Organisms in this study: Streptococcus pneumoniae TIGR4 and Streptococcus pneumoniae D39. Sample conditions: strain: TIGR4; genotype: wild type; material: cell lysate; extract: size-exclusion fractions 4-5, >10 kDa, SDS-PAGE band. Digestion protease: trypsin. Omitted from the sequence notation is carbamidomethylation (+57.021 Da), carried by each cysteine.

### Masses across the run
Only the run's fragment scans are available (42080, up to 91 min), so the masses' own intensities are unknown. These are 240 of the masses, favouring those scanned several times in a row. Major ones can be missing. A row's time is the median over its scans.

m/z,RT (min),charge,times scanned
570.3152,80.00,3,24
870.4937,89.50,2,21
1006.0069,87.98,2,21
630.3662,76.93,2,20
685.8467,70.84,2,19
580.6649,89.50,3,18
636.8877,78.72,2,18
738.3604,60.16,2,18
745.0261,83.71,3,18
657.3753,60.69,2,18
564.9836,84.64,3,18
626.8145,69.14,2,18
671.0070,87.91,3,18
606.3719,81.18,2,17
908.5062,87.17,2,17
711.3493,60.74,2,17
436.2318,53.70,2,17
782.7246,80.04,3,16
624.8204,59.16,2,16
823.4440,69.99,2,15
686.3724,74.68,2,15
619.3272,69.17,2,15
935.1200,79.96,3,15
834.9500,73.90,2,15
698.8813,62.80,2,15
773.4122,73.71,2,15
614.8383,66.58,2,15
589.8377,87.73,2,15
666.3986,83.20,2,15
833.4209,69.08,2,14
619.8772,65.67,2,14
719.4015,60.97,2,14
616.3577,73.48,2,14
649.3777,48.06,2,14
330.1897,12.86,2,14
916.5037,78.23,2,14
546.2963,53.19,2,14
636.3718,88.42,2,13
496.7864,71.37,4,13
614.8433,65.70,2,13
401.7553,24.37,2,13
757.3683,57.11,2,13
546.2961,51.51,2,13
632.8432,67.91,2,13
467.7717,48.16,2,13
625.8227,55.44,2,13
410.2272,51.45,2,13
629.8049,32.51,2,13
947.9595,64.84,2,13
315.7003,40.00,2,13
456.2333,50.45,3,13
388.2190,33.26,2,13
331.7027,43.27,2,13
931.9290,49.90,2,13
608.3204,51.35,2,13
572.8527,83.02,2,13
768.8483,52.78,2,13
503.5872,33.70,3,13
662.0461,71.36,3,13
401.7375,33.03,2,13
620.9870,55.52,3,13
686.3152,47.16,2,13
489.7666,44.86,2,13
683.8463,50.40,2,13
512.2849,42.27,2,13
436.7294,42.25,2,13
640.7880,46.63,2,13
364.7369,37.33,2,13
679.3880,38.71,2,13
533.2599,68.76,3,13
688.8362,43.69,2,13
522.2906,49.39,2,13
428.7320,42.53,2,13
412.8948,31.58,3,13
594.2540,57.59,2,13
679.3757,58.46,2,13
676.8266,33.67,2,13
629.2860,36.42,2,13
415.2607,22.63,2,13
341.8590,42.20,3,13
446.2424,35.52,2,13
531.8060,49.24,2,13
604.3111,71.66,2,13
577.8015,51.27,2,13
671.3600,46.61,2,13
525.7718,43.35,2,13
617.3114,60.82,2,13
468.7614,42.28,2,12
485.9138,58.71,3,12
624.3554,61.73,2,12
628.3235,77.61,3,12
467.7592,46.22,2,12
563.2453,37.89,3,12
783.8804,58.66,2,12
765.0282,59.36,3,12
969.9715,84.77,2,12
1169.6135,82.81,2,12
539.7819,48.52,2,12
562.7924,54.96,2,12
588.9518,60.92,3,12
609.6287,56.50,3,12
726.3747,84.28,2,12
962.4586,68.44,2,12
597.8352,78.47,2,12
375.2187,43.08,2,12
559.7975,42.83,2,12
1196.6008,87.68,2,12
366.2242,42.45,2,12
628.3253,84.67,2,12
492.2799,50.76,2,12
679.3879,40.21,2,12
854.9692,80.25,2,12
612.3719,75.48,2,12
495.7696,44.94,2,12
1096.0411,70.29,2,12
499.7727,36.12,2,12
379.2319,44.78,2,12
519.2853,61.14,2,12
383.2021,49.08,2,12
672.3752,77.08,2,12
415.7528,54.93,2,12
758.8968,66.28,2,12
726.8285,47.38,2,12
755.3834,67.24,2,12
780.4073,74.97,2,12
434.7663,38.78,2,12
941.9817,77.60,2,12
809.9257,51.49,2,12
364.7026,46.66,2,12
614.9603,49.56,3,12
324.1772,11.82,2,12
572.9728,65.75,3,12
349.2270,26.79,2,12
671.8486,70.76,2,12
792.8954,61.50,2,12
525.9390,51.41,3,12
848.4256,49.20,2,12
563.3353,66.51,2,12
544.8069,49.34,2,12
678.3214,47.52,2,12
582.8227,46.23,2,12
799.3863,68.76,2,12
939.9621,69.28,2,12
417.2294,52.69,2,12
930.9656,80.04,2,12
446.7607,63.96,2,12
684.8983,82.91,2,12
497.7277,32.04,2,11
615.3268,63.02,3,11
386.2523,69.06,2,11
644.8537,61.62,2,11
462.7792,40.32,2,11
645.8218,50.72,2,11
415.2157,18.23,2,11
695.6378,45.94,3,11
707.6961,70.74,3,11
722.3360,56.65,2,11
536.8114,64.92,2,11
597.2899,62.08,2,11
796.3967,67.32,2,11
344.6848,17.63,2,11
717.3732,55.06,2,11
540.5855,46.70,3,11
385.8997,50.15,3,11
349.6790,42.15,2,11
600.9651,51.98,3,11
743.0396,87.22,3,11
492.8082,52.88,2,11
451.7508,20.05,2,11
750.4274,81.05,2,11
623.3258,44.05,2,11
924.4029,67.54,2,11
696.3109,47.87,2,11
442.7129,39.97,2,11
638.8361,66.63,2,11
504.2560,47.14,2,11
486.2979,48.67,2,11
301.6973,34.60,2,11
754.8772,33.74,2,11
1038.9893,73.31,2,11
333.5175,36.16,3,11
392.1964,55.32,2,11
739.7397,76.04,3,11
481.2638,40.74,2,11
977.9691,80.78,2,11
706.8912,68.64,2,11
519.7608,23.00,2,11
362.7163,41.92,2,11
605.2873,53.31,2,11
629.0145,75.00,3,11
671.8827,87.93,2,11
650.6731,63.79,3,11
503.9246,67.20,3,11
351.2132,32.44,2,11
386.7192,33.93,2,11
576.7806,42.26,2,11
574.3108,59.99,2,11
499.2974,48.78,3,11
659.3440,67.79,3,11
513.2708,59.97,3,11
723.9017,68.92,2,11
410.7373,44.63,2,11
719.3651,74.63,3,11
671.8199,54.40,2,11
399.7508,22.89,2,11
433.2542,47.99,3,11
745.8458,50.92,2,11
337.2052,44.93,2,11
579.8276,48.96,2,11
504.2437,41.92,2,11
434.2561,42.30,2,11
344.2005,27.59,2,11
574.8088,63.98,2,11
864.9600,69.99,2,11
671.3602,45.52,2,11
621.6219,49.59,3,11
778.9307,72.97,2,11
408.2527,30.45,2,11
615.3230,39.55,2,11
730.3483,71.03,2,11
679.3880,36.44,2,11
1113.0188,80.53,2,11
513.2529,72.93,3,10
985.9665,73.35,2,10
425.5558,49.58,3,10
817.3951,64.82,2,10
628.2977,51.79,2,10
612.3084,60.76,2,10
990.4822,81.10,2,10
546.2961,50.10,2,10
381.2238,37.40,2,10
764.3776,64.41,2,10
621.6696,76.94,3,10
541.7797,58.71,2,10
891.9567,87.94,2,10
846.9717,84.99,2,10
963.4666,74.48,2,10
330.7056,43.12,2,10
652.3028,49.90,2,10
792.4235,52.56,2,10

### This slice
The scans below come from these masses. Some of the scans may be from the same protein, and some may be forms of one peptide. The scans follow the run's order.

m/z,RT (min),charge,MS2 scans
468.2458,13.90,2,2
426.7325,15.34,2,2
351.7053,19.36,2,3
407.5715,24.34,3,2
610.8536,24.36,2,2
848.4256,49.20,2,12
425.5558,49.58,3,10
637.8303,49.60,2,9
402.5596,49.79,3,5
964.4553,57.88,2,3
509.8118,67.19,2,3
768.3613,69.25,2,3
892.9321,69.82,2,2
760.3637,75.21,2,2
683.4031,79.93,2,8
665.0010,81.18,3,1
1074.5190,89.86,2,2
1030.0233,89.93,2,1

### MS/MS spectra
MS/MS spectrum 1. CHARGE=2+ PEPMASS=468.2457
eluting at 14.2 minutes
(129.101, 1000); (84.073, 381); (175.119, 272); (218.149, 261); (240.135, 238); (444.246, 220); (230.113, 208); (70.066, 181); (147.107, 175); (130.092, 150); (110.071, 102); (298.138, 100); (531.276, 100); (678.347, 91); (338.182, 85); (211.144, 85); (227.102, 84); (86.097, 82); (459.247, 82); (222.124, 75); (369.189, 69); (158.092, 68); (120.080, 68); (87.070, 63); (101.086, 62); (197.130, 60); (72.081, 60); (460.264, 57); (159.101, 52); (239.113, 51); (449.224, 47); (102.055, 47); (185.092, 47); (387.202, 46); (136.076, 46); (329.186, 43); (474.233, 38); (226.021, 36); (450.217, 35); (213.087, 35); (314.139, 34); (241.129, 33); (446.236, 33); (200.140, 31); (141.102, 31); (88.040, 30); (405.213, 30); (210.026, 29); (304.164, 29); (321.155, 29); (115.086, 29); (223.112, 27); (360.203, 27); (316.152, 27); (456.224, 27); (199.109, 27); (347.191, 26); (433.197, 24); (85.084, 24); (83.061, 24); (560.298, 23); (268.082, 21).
Explained peaks: 218.149 -> y2 +AK; 347.191 -> y3 +E; 444.246 -> y4 +P; 531.276 -> y5 +S; 678.347 -> y6 +F; 405.213 -> b3 +EKF; 129.101 -> y1-H2O; 200.140 -> y2-H2O; 240.135 -> b2-H2O; 387.202 -> b3-H2O; 474.233 -> b4-H2O; 102.055 -> a1; 298.138 -> int PEA; 70.066 -> immonium P; 120.080 -> immonium F
Suggested sequence: EKFSPEAK (very strong, 99%)
Source protein: Endopeptidase O (pepO, A0A0H2ZQ35)

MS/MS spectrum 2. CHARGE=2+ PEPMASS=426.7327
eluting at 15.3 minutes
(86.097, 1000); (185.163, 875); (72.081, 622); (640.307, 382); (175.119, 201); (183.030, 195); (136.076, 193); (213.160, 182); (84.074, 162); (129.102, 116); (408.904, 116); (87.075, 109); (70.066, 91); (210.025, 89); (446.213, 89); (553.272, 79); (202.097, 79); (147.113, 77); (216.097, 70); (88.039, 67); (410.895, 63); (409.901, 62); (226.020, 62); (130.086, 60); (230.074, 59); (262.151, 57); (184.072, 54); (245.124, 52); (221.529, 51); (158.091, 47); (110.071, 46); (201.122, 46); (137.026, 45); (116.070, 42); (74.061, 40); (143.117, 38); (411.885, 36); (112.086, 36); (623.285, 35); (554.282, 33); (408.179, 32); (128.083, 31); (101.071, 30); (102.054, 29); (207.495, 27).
Explained peaks: 175.119 -> y1 +R; 262.151 -> y2 +S; 553.272 -> y5 +GAY; 640.307 -> y6 +S; 213.160 -> b2 +VL; 158.091 -> y1-NH3; 245.124 -> y2-NH3; 623.285 -> y6-NH3; 185.163 -> a2; 201.122 -> int LS; 216.097 -> int SGA; 72.081 -> immonium V; 86.097 -> immonium L/I; 112.086 -> immonium R-NH3; 136.076 -> immonium Y
Suggested sequence: VLSGAYSR (strong, 95%)
Source protein: Endopeptidase O (pepO, A0A0H2ZQ35)

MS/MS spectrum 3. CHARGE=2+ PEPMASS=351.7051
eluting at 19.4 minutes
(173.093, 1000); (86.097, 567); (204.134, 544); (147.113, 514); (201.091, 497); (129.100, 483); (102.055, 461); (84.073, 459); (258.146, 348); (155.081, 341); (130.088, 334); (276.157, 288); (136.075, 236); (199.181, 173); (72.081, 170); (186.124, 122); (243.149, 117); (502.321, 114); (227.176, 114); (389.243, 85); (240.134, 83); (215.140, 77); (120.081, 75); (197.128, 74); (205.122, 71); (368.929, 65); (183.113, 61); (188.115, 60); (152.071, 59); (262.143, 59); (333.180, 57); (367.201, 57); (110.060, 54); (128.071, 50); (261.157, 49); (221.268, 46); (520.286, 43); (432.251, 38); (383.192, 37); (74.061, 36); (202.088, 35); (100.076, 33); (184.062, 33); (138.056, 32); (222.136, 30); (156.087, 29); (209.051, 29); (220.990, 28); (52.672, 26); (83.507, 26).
Explained peaks: -
Suggested sequence: no reliable match

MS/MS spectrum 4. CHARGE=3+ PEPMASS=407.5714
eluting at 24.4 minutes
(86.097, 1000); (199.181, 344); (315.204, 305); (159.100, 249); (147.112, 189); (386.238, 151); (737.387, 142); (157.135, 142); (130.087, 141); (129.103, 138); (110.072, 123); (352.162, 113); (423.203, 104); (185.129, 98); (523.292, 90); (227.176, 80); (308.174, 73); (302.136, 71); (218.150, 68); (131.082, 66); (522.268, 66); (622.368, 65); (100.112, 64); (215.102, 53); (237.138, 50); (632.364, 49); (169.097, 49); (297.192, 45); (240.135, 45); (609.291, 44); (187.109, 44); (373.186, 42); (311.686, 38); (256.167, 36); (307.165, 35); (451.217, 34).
Explained peaks: 147.112 -> y1 +K; 218.150 -> y2 +A; 315.204 -> y3 +P; 386.238 -> y4 +A; 523.292 -> y5 +H; 622.368 -> y6 +V; 311.686 -> y6++; 737.387 -> y7 +D; 227.176 -> b2 +LL; 129.103 -> y1-H2O; 130.087 -> y1-NH3; 297.192 -> y3-H2O; 199.181 -> a2; 157.135 -> int LA-CO; 169.097 -> int AP; 185.129 -> int LA; 187.109 -> int SV; 215.102 -> int VD; 240.135 -> int APA; 302.136 -> int SVD; 352.162 -> int DVH; 86.097 -> immonium L/I; 110.072 -> immonium H
Suggested sequence: LLASVDVHAPAK (very strong, 99%)
Source protein: Endopeptidase O (pepO, A0A0H2ZQ35)

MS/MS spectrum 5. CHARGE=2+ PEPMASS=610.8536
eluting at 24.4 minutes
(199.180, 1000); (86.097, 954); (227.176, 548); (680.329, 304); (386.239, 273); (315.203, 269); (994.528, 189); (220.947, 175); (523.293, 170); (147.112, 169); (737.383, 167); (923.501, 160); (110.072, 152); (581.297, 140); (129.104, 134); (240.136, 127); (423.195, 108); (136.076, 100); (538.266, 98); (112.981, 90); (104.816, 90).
The same neutral mass as scan 4, at another charge and at about the same time. Shared peaks include that scan's b2, y1, y3, y4, y5 and y7.
Explained peaks: 147.112 -> y1 +K; 315.203 -> y3 +PA; 386.239 -> y4 +A; 523.293 -> y5 +H; 737.383 -> y7 +DV; 923.501 -> y9 +SV; 994.528 -> y10 +A; 227.176 -> b2 +LL; 129.104 -> y1-H2O; 199.180 -> a2; 423.195 -> int DVHA; 86.097 -> immonium L/I; 110.072 -> immonium H
Suggested sequence: LLASVDVHAPAK (very strong, 99%)
Source protein: Endopeptidase O (pepO, A0A0H2ZQ35)

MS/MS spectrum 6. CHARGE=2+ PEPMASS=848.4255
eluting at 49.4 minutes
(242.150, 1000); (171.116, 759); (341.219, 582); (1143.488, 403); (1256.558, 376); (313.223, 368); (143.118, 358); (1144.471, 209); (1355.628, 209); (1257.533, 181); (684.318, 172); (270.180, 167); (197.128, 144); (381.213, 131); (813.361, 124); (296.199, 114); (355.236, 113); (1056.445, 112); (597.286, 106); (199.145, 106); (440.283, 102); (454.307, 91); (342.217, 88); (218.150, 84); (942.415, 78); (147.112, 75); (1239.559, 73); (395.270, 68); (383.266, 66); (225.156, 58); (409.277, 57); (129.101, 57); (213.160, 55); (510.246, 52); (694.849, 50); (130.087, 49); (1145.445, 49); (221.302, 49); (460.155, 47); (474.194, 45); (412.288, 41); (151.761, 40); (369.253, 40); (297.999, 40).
Explained peaks: 147.112 -> y1 +K; 218.150 -> y2 +A; 381.213 -> y3 +Y; 597.286 -> y5 +SE; 684.318 -> y6 +S; 813.361 -> y7 +E; 942.415 -> y8 +E; 1056.445 -> y9 +N; 1143.488 -> y10 +S; 1256.558 -> y11 +L; 1355.628 -> y12 +V; 242.150 -> b3 +VAA; 341.219 -> b4 +V; 440.283 -> b5 +V; 129.101 -> y1-H2O; 130.087 -> y1-NH3; 143.118 -> a2; 313.223 -> a4; 412.288 -> a5; 199.145 -> int VV; 213.160 -> int VL; 270.180 -> int AVV; 383.266 -> int AVVL
Suggested sequence: VAAVVLSNEESSEYAK (very strong, 99%)
Source protein: Endopeptidase O (pepO, A0A0H2ZQ35)

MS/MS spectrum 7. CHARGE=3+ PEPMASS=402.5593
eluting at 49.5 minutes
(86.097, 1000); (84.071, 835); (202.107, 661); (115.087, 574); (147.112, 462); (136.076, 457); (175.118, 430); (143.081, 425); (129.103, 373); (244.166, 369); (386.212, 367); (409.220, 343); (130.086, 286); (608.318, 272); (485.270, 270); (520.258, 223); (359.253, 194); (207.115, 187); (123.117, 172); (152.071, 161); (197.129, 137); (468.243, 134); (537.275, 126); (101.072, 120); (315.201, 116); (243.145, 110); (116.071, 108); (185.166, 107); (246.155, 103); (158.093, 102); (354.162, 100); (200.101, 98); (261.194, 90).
Explained peaks: 175.118 -> y1 +R; 246.155 -> y2 +A; 409.220 -> y3 +Y; 537.275 -> y4 +Q; 608.318 -> y5 +A; 243.145 -> b2 +KN; 485.270 -> b4 +EI; 158.093 -> y1-NH3; 520.258 -> y4-NH3; 468.243 -> b4-NH3; 86.097 -> immonium L/I; 101.072 -> immonium Q; 136.076 -> immonium Y
Suggested sequence: KNEIIAQYAR (very strong, 99%)
Source protein: Small ribosomal subunit protein uS15 (rpsO, Q04JE2)

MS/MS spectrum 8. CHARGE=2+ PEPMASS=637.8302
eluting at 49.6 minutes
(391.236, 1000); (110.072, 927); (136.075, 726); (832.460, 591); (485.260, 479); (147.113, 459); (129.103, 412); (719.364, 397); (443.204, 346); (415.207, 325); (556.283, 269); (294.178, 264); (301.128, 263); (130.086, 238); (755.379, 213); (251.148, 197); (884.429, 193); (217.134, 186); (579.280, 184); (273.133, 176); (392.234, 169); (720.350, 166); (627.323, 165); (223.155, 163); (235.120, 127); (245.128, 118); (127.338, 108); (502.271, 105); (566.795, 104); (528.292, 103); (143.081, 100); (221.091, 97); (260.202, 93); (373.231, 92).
Explained peaks: 147.113 -> y1 +K; 294.178 -> y2 +F; 391.236 -> y3 +P; 719.364 -> y6 +AQE; 832.460 -> y7 +L; 485.260 -> y8++ +H; 566.795 -> y9++ +Y; 143.081 -> b2 +AA; 443.204 -> b4 +YH; 556.283 -> b5 +L; 627.323 -> b6 +A; 755.379 -> b7 +Q; 884.429 -> b8 +E; 129.103 -> y1-H2O; 130.086 -> y1-NH3; 502.271 -> y4-H2O; 415.207 -> a4; 528.292 -> a5; 217.134 -> int PF-CO; 223.155 -> int HL-CO; 245.128 -> int PF; 251.148 -> int HL; 273.133 -> int YH-CO; 301.128 -> int YH; 110.072 -> immonium H; 136.075 -> immonium Y
Suggested sequence: AAYHLAQEPFK (very strong, 99%)
Source protein: Endopeptidase O (pepO, A0A0H2ZQ35)

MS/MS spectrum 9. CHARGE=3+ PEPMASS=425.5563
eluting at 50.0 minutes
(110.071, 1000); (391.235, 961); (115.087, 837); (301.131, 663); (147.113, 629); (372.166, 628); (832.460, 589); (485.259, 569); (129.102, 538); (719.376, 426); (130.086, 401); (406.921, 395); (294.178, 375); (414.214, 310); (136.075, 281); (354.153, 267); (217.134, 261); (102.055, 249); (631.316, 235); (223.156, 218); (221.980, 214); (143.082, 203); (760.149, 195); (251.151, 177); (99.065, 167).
The same neutral mass as scan 8, at another charge and at about the same time. The peaks in common include scan 8's b2, y1, y2, y3, y6, y7 and y8++.
Explained peaks: 147.113 -> y1 +K; 294.178 -> y2 +F; 391.235 -> y3 +P; 719.376 -> y6 +AQE; 832.460 -> y7 +L; 485.259 -> y8++ +H; 143.082 -> b2 +AA; 129.102 -> y1-H2O; 130.086 -> y1-NH3; 631.316 -> y5-NH3; 115.087 -> a2; 223.156 -> int HL-CO; 251.151 -> int HL; 301.131 -> int YH; 372.166 -> int AYH; 414.214 -> int YHL; 102.055 -> immonium E; 110.071 -> immonium H; 136.075 -> immonium Y
Suggested sequence: AAYHLAQEPFK (very strong, 99%)
Source protein: Endopeptidase O (pepO, A0A0H2ZQ35)

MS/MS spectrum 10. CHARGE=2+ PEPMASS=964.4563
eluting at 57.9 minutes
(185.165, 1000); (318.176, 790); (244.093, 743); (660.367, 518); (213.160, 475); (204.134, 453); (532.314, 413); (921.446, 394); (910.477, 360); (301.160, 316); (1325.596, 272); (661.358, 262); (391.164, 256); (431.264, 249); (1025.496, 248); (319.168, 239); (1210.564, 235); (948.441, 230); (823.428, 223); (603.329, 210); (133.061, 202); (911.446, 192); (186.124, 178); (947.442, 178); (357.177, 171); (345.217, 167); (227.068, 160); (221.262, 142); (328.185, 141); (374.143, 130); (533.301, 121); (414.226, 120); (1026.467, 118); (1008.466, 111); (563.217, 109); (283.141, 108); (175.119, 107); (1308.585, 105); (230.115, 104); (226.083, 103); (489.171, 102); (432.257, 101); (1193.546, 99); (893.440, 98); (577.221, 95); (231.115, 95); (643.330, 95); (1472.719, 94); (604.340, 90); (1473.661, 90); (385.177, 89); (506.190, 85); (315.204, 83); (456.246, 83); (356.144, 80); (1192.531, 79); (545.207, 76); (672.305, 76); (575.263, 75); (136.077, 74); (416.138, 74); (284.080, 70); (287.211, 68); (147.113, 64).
Explained peaks: 147.113 -> y1 +K; 204.134 -> y2 +G; 318.176 -> y3 +N; 431.264 -> y4 +I; 532.314 -> y5 +T; 660.367 -> y7 +GA; 823.428 -> y8 +Y; 910.477 -> y9 +S; 1025.496 -> y10 +D; 1210.564 -> y12 +GQ; 1325.596 -> y13 +D; 213.160 -> b2 +VI; 328.185 -> b3 +D; 456.246 -> b4 +Q; 186.124 -> y2-H2O; 643.330 -> y7-NH3; 893.440 -> y9-NH3; 1008.466 -> y10-NH3; 1193.546 -> y12-NH3; 1308.585 -> y13-NH3; 185.165 -> a2; 230.115 -> int GAT; 244.093 -> int DQ; 357.177 -> int IDQ; 391.164 -> int DQF; 416.138 -> int DGQD; 506.190 -> int DQFD; 136.077 -> immonium Y
Suggested sequence: VIDQFDGQDSYGATINGK (very strong, 99%)
Source protein: Endopeptidase O (pepO, A0A0H2ZQ35)

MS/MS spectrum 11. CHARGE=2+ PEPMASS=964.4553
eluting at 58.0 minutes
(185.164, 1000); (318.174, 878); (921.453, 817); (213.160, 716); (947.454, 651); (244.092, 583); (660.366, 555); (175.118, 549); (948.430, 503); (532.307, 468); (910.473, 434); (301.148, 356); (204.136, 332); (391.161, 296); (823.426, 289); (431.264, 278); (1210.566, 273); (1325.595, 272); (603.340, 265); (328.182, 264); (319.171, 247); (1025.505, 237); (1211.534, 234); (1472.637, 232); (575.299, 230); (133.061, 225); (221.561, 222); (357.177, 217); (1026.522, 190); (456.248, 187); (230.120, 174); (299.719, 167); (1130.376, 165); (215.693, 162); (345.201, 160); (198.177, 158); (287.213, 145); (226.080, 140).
Same precursor as scan 10 and at about the same time. The peaks in common include scan 10's y4, y5, y7, y8, y9, y10, y12 and y13.
Explained peaks: 204.136 -> y2 +GK; 318.174 -> y3 +N; 431.264 -> y4 +I; 532.307 -> y5 +T; 603.340 -> y6 +A; 660.366 -> y7 +G; 823.426 -> y8 +Y; 910.473 -> y9 +S; 1025.505 -> y10 +D; 1210.566 -> y12 +GQ; 1325.595 -> y13 +D; 1472.637 -> y14 +F; 213.160 -> b2 +VI; 328.182 -> b3 +D; 456.248 -> b4 +Q; 301.148 -> y3-NH3; 185.164 -> a2; 244.092 -> int DQ; 357.177 -> int IDQ; 391.161 -> int DQF
Suggested sequence: VIDQFDGQDSYGATINGK (very strong, 99%)
Source protein: Endopeptidase O (pepO, A0A0H2ZQ35)

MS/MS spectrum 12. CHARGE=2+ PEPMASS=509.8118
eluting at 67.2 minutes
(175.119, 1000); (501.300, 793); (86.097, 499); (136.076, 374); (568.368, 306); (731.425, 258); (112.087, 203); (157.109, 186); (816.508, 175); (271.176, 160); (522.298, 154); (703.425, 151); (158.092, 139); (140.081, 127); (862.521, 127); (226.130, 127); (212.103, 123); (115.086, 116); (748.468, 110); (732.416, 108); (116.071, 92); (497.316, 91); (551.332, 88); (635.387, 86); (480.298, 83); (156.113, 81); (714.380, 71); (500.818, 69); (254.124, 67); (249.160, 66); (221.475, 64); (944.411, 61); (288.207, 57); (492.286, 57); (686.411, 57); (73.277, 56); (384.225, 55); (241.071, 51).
Explained peaks: 175.119 -> y1 +R; 288.207 -> y2 +L; 522.298 -> y4 +AY; 635.387 -> y5 +L; 748.468 -> y6 +L; 862.521 -> y7 +N; 497.316 -> b4; 249.160 -> b4++; 568.368 -> b5 +A; 731.425 -> b6 +Y; 157.109 -> y1-H2O; 158.092 -> y1-NH3; 271.176 -> y2-NH3; 254.124 -> b2-NH3; 480.298 -> b4-NH3; 551.332 -> b5-NH3; 714.380 -> b6-NH3; 703.425 -> a6; 501.300 -> precursor-NH3++; 86.097 -> immonium L/I; 112.087 -> immonium R-NH3; 136.076 -> immonium Y
Suggested sequence: RNLLAYLR (very strong, 99%)
Source protein: Small ribosomal subunit protein uS15 (rpsO, Q04JE2)

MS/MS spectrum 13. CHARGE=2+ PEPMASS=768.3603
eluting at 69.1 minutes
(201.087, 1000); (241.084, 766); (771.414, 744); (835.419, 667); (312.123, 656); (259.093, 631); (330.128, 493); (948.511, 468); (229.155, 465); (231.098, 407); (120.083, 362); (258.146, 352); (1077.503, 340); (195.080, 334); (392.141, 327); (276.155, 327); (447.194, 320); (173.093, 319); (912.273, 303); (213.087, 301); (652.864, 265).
Explained peaks: 276.155 -> y2 +EK; 835.419 -> y7; 948.511 -> y8 +L; 259.093 -> b2 +EE; 330.128 -> b3 +A; 258.146 -> y2-H2O; 241.084 -> b2-H2O; 312.123 -> b3-H2O; 231.098 -> a2; 173.093 -> int EA-CO; 201.087 -> int EA; 447.194 -> int ELGM[Oxidation]
Suggested sequence: EEAEELGM[Oxidation]ELLEK (strong, 90%)
Source protein: Amino acid ABC transporter, ATP-binding protein (SP_1242, A0A0H2UQ97)

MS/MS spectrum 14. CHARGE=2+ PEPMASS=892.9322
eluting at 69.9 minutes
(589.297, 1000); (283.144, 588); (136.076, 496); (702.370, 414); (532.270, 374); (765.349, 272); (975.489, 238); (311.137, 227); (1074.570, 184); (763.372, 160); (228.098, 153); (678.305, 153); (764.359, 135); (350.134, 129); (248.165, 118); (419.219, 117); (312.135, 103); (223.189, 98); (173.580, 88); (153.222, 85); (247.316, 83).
Explained peaks: 532.270 -> y6; 589.297 -> y7 +G; 702.370 -> y8 +I; 975.489 -> y10 +CI; 1074.570 -> y11 +V; 311.137 -> b2 +FY; 283.144 -> a2; 350.134 -> int YEG; 136.076 -> immonium Y
Suggested sequence: FYEGDVVCIIGPSGSGK (strong, 90%)
Source protein: Amino acid ABC transporter, ATP-binding protein (SP_1242, A0A0H2UQ97)

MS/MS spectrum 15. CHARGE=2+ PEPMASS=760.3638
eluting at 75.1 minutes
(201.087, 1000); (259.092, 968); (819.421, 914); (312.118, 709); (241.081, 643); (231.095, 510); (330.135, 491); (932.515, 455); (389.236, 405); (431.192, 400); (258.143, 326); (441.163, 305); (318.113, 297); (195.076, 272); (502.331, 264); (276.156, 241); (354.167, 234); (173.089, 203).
Relative to scan 13, this peptide measures about 15.99 Da lighter. Shared peaks include that scan's b2, b3 and y2. Moved by the same mass: that scan's y7 to 819.421, y8 to 932.515.
Explained peaks: 276.156 -> y2 +EK; 389.236 -> y3 +L; 502.331 -> y4 +L; 819.421 -> y7 +GME; 932.515 -> y8 +L; 259.092 -> b2 +EE; 330.135 -> b3 +A; 258.143 -> y2-H2O; 241.081 -> b2-H2O; 312.118 -> b3-H2O; 441.163 -> b4-H2O; 231.095 -> a2; 201.087 -> int EA; 318.113 -> int GME
Suggested sequence: EEAEELGMELLEK (very strong, 99%)
Source protein: Amino acid ABC transporter, ATP-binding protein (SP_1242, A0A0H2UQ97)

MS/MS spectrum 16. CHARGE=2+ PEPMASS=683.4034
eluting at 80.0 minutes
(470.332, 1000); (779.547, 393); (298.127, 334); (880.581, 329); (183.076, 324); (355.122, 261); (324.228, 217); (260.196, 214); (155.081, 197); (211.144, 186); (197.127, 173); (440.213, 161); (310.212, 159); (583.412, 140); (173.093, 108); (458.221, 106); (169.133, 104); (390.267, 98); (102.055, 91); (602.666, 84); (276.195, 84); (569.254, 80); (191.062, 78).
Explained peaks: 260.196 -> y2 +LK; 470.332 -> y4 +PL; 583.412 -> y5 +L; 779.547 -> y7 +PV; 390.267 -> y7++; 880.581 -> y8 +T; 183.076 -> b2-H2O; 355.122 -> b4-H2O; 569.254 -> b6-H2O; 102.055 -> a1; 173.093 -> a2; 169.133 -> int PV-CO; 197.127 -> int PV; 211.144 -> int LP; 310.212 -> int PVL; 324.228 -> int LPL
Suggested sequence: EADGITPVLPLLK (strong, 90%)
Source protein: Endopeptidase O (pepO, A0A0H2ZQ35)

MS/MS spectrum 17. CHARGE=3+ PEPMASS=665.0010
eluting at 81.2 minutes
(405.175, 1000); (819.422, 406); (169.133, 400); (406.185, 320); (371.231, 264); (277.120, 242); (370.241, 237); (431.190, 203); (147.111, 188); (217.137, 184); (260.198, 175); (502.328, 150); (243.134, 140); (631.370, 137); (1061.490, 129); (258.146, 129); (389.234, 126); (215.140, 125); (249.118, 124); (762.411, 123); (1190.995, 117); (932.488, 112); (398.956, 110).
Against scan 15, this peptide measures about 473.27 Da heavier. The peaks in common include that scan's y3, y4 and y7.
Explained peaks: 147.111 -> y1 +K; 389.234 -> y3 +LE; 502.328 -> y4 +L; 631.370 -> y5 +E; 762.411 -> y6 +M; 819.422 -> y7 +G; 1061.490 -> b9; 258.146 -> y2-H2O; 371.231 -> y3-H2O; 217.137 -> a2
Suggested sequence: LMTKEEAEELGMELLEK (strong, 90%)
Source protein: Amino acid ABC transporter, ATP-binding protein (SP_1242, A0A0H2UQ97)

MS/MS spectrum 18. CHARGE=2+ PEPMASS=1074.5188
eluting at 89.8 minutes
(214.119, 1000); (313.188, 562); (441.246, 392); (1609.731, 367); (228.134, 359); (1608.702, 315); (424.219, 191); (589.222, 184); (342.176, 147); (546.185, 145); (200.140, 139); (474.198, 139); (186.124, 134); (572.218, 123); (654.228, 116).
Explained peaks: 1608.702 -> y13; 214.119 -> b2 +VN; 313.188 -> b3 +V; 441.246 -> b4 +Q; 424.219 -> b4-NH3; 186.124 -> a2; 200.140 -> int VQ-CO; 228.134 -> int VQ; 342.176 -> int NVQ; 474.198 -> int PNFD; 589.222 -> int PNFDD
Suggested sequence: VNVQVPNFDDFFTTYDVK (weak, 60%)
Source protein: Endopeptidase O (pepO, A0A0H2ZQ35), if the peptide is right

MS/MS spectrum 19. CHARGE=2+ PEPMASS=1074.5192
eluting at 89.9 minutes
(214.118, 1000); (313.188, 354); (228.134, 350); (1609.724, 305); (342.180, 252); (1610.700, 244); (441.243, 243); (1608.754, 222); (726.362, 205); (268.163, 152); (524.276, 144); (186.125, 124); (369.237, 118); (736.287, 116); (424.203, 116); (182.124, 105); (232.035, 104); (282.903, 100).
Explained peaks: 524.276 -> y4; 726.362 -> y6 +TT; 1608.754 -> y13; 214.118 -> b2 +VN; 313.188 -> b3 +V; 441.243 -> b4 +Q; 186.125 -> a2; 228.134 -> int VQ; 342.180 -> int NVQ
Suggested sequence: VNVQVPNFDDFFTTYDVK (strong, 90%)
Source protein: Endopeptidase O (pepO, A0A0H2ZQ35)

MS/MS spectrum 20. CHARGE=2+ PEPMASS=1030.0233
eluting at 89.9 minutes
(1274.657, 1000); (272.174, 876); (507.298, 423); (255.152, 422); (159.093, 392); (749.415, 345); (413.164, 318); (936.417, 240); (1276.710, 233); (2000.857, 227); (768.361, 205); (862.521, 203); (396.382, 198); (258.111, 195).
Explained peaks: 507.298 -> y4; 749.415 -> y6 +LE; 1274.657 -> y11; 272.174 -> a2; 258.111 -> int AGE; 413.164 -> int PEDA; 159.093 -> immonium W
Suggested sequence: WLAGEEVPEDAILENFVK (weak, 60%)
Source protein: Endopeptidase O (pepO, A0A0H2ZQ35), if the peptide is right

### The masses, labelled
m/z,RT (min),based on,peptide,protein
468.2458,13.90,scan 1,EKFSPEAK,pepO
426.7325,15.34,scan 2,VLSGAYSR,pepO
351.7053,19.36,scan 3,unknown,-
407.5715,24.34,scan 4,LLASVDVHAPAK,pepO
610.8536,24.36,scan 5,LLASVDVHAPAK,pepO
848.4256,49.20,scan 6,VAAVVLSNEESSEYAK,pepO
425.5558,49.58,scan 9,AAYHLAQEPFK,pepO
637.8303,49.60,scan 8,AAYHLAQEPFK,pepO
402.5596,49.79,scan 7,KNEIIAQYAR,rpsO
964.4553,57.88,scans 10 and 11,VIDQFDGQDSYGATINGK,pepO
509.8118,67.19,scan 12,RNLLAYLR,rpsO
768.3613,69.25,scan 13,EEAEELGM[Oxidation]ELLEK,"Amino acid ABC transporter, ATP-binding protein (A0A0H2UQ97)"
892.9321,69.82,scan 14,FYEGDVVCIIGPSGSGK,"Amino acid ABC transporter, ATP-binding protein (A0A0H2UQ97)"
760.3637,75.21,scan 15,EEAEELGMELLEK,"Amino acid ABC transporter, ATP-binding protein (A0A0H2UQ97)"
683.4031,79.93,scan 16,EADGITPVLPLLK,pepO
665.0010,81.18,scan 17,LMTKEEAEELGMELLEK,"Amino acid ABC transporter, ATP-binding protein (A0A0H2UQ97)"
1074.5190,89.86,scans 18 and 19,VNVQVPNFDDFFTTYDVK,pepO
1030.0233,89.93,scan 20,WLAGEEVPEDAILENFVK (uncertain),"pepO, if the peptide is right"

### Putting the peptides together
- Scans 1, 2, 4, 5, 6, 8, 9, 10, 11, 16 and 19: 8 peptides of Endopeptidase O (pepO, A0A0H2ZQ35). These scans cover residues 79-91, 195-210, 289-296, 310-320, 330-337, 516-533, 583-594 and 597-614 of its 630 residues. Scans 18 and 20 may belong here too.
- Scans 7 and 12: 2 peptides of Small ribosomal subunit protein uS15 (rpsO, Q04JE2). These scans cover residues 8-17 and 64-71 of its 89 residues.
- Scans 13, 14, 15 and 17: 3 peptides of Amino acid ABC transporter, ATP-binding protein (SP_1242, A0A0H2UQ97). These scans cover residues 28-44 and 111-127 of its 246 residues.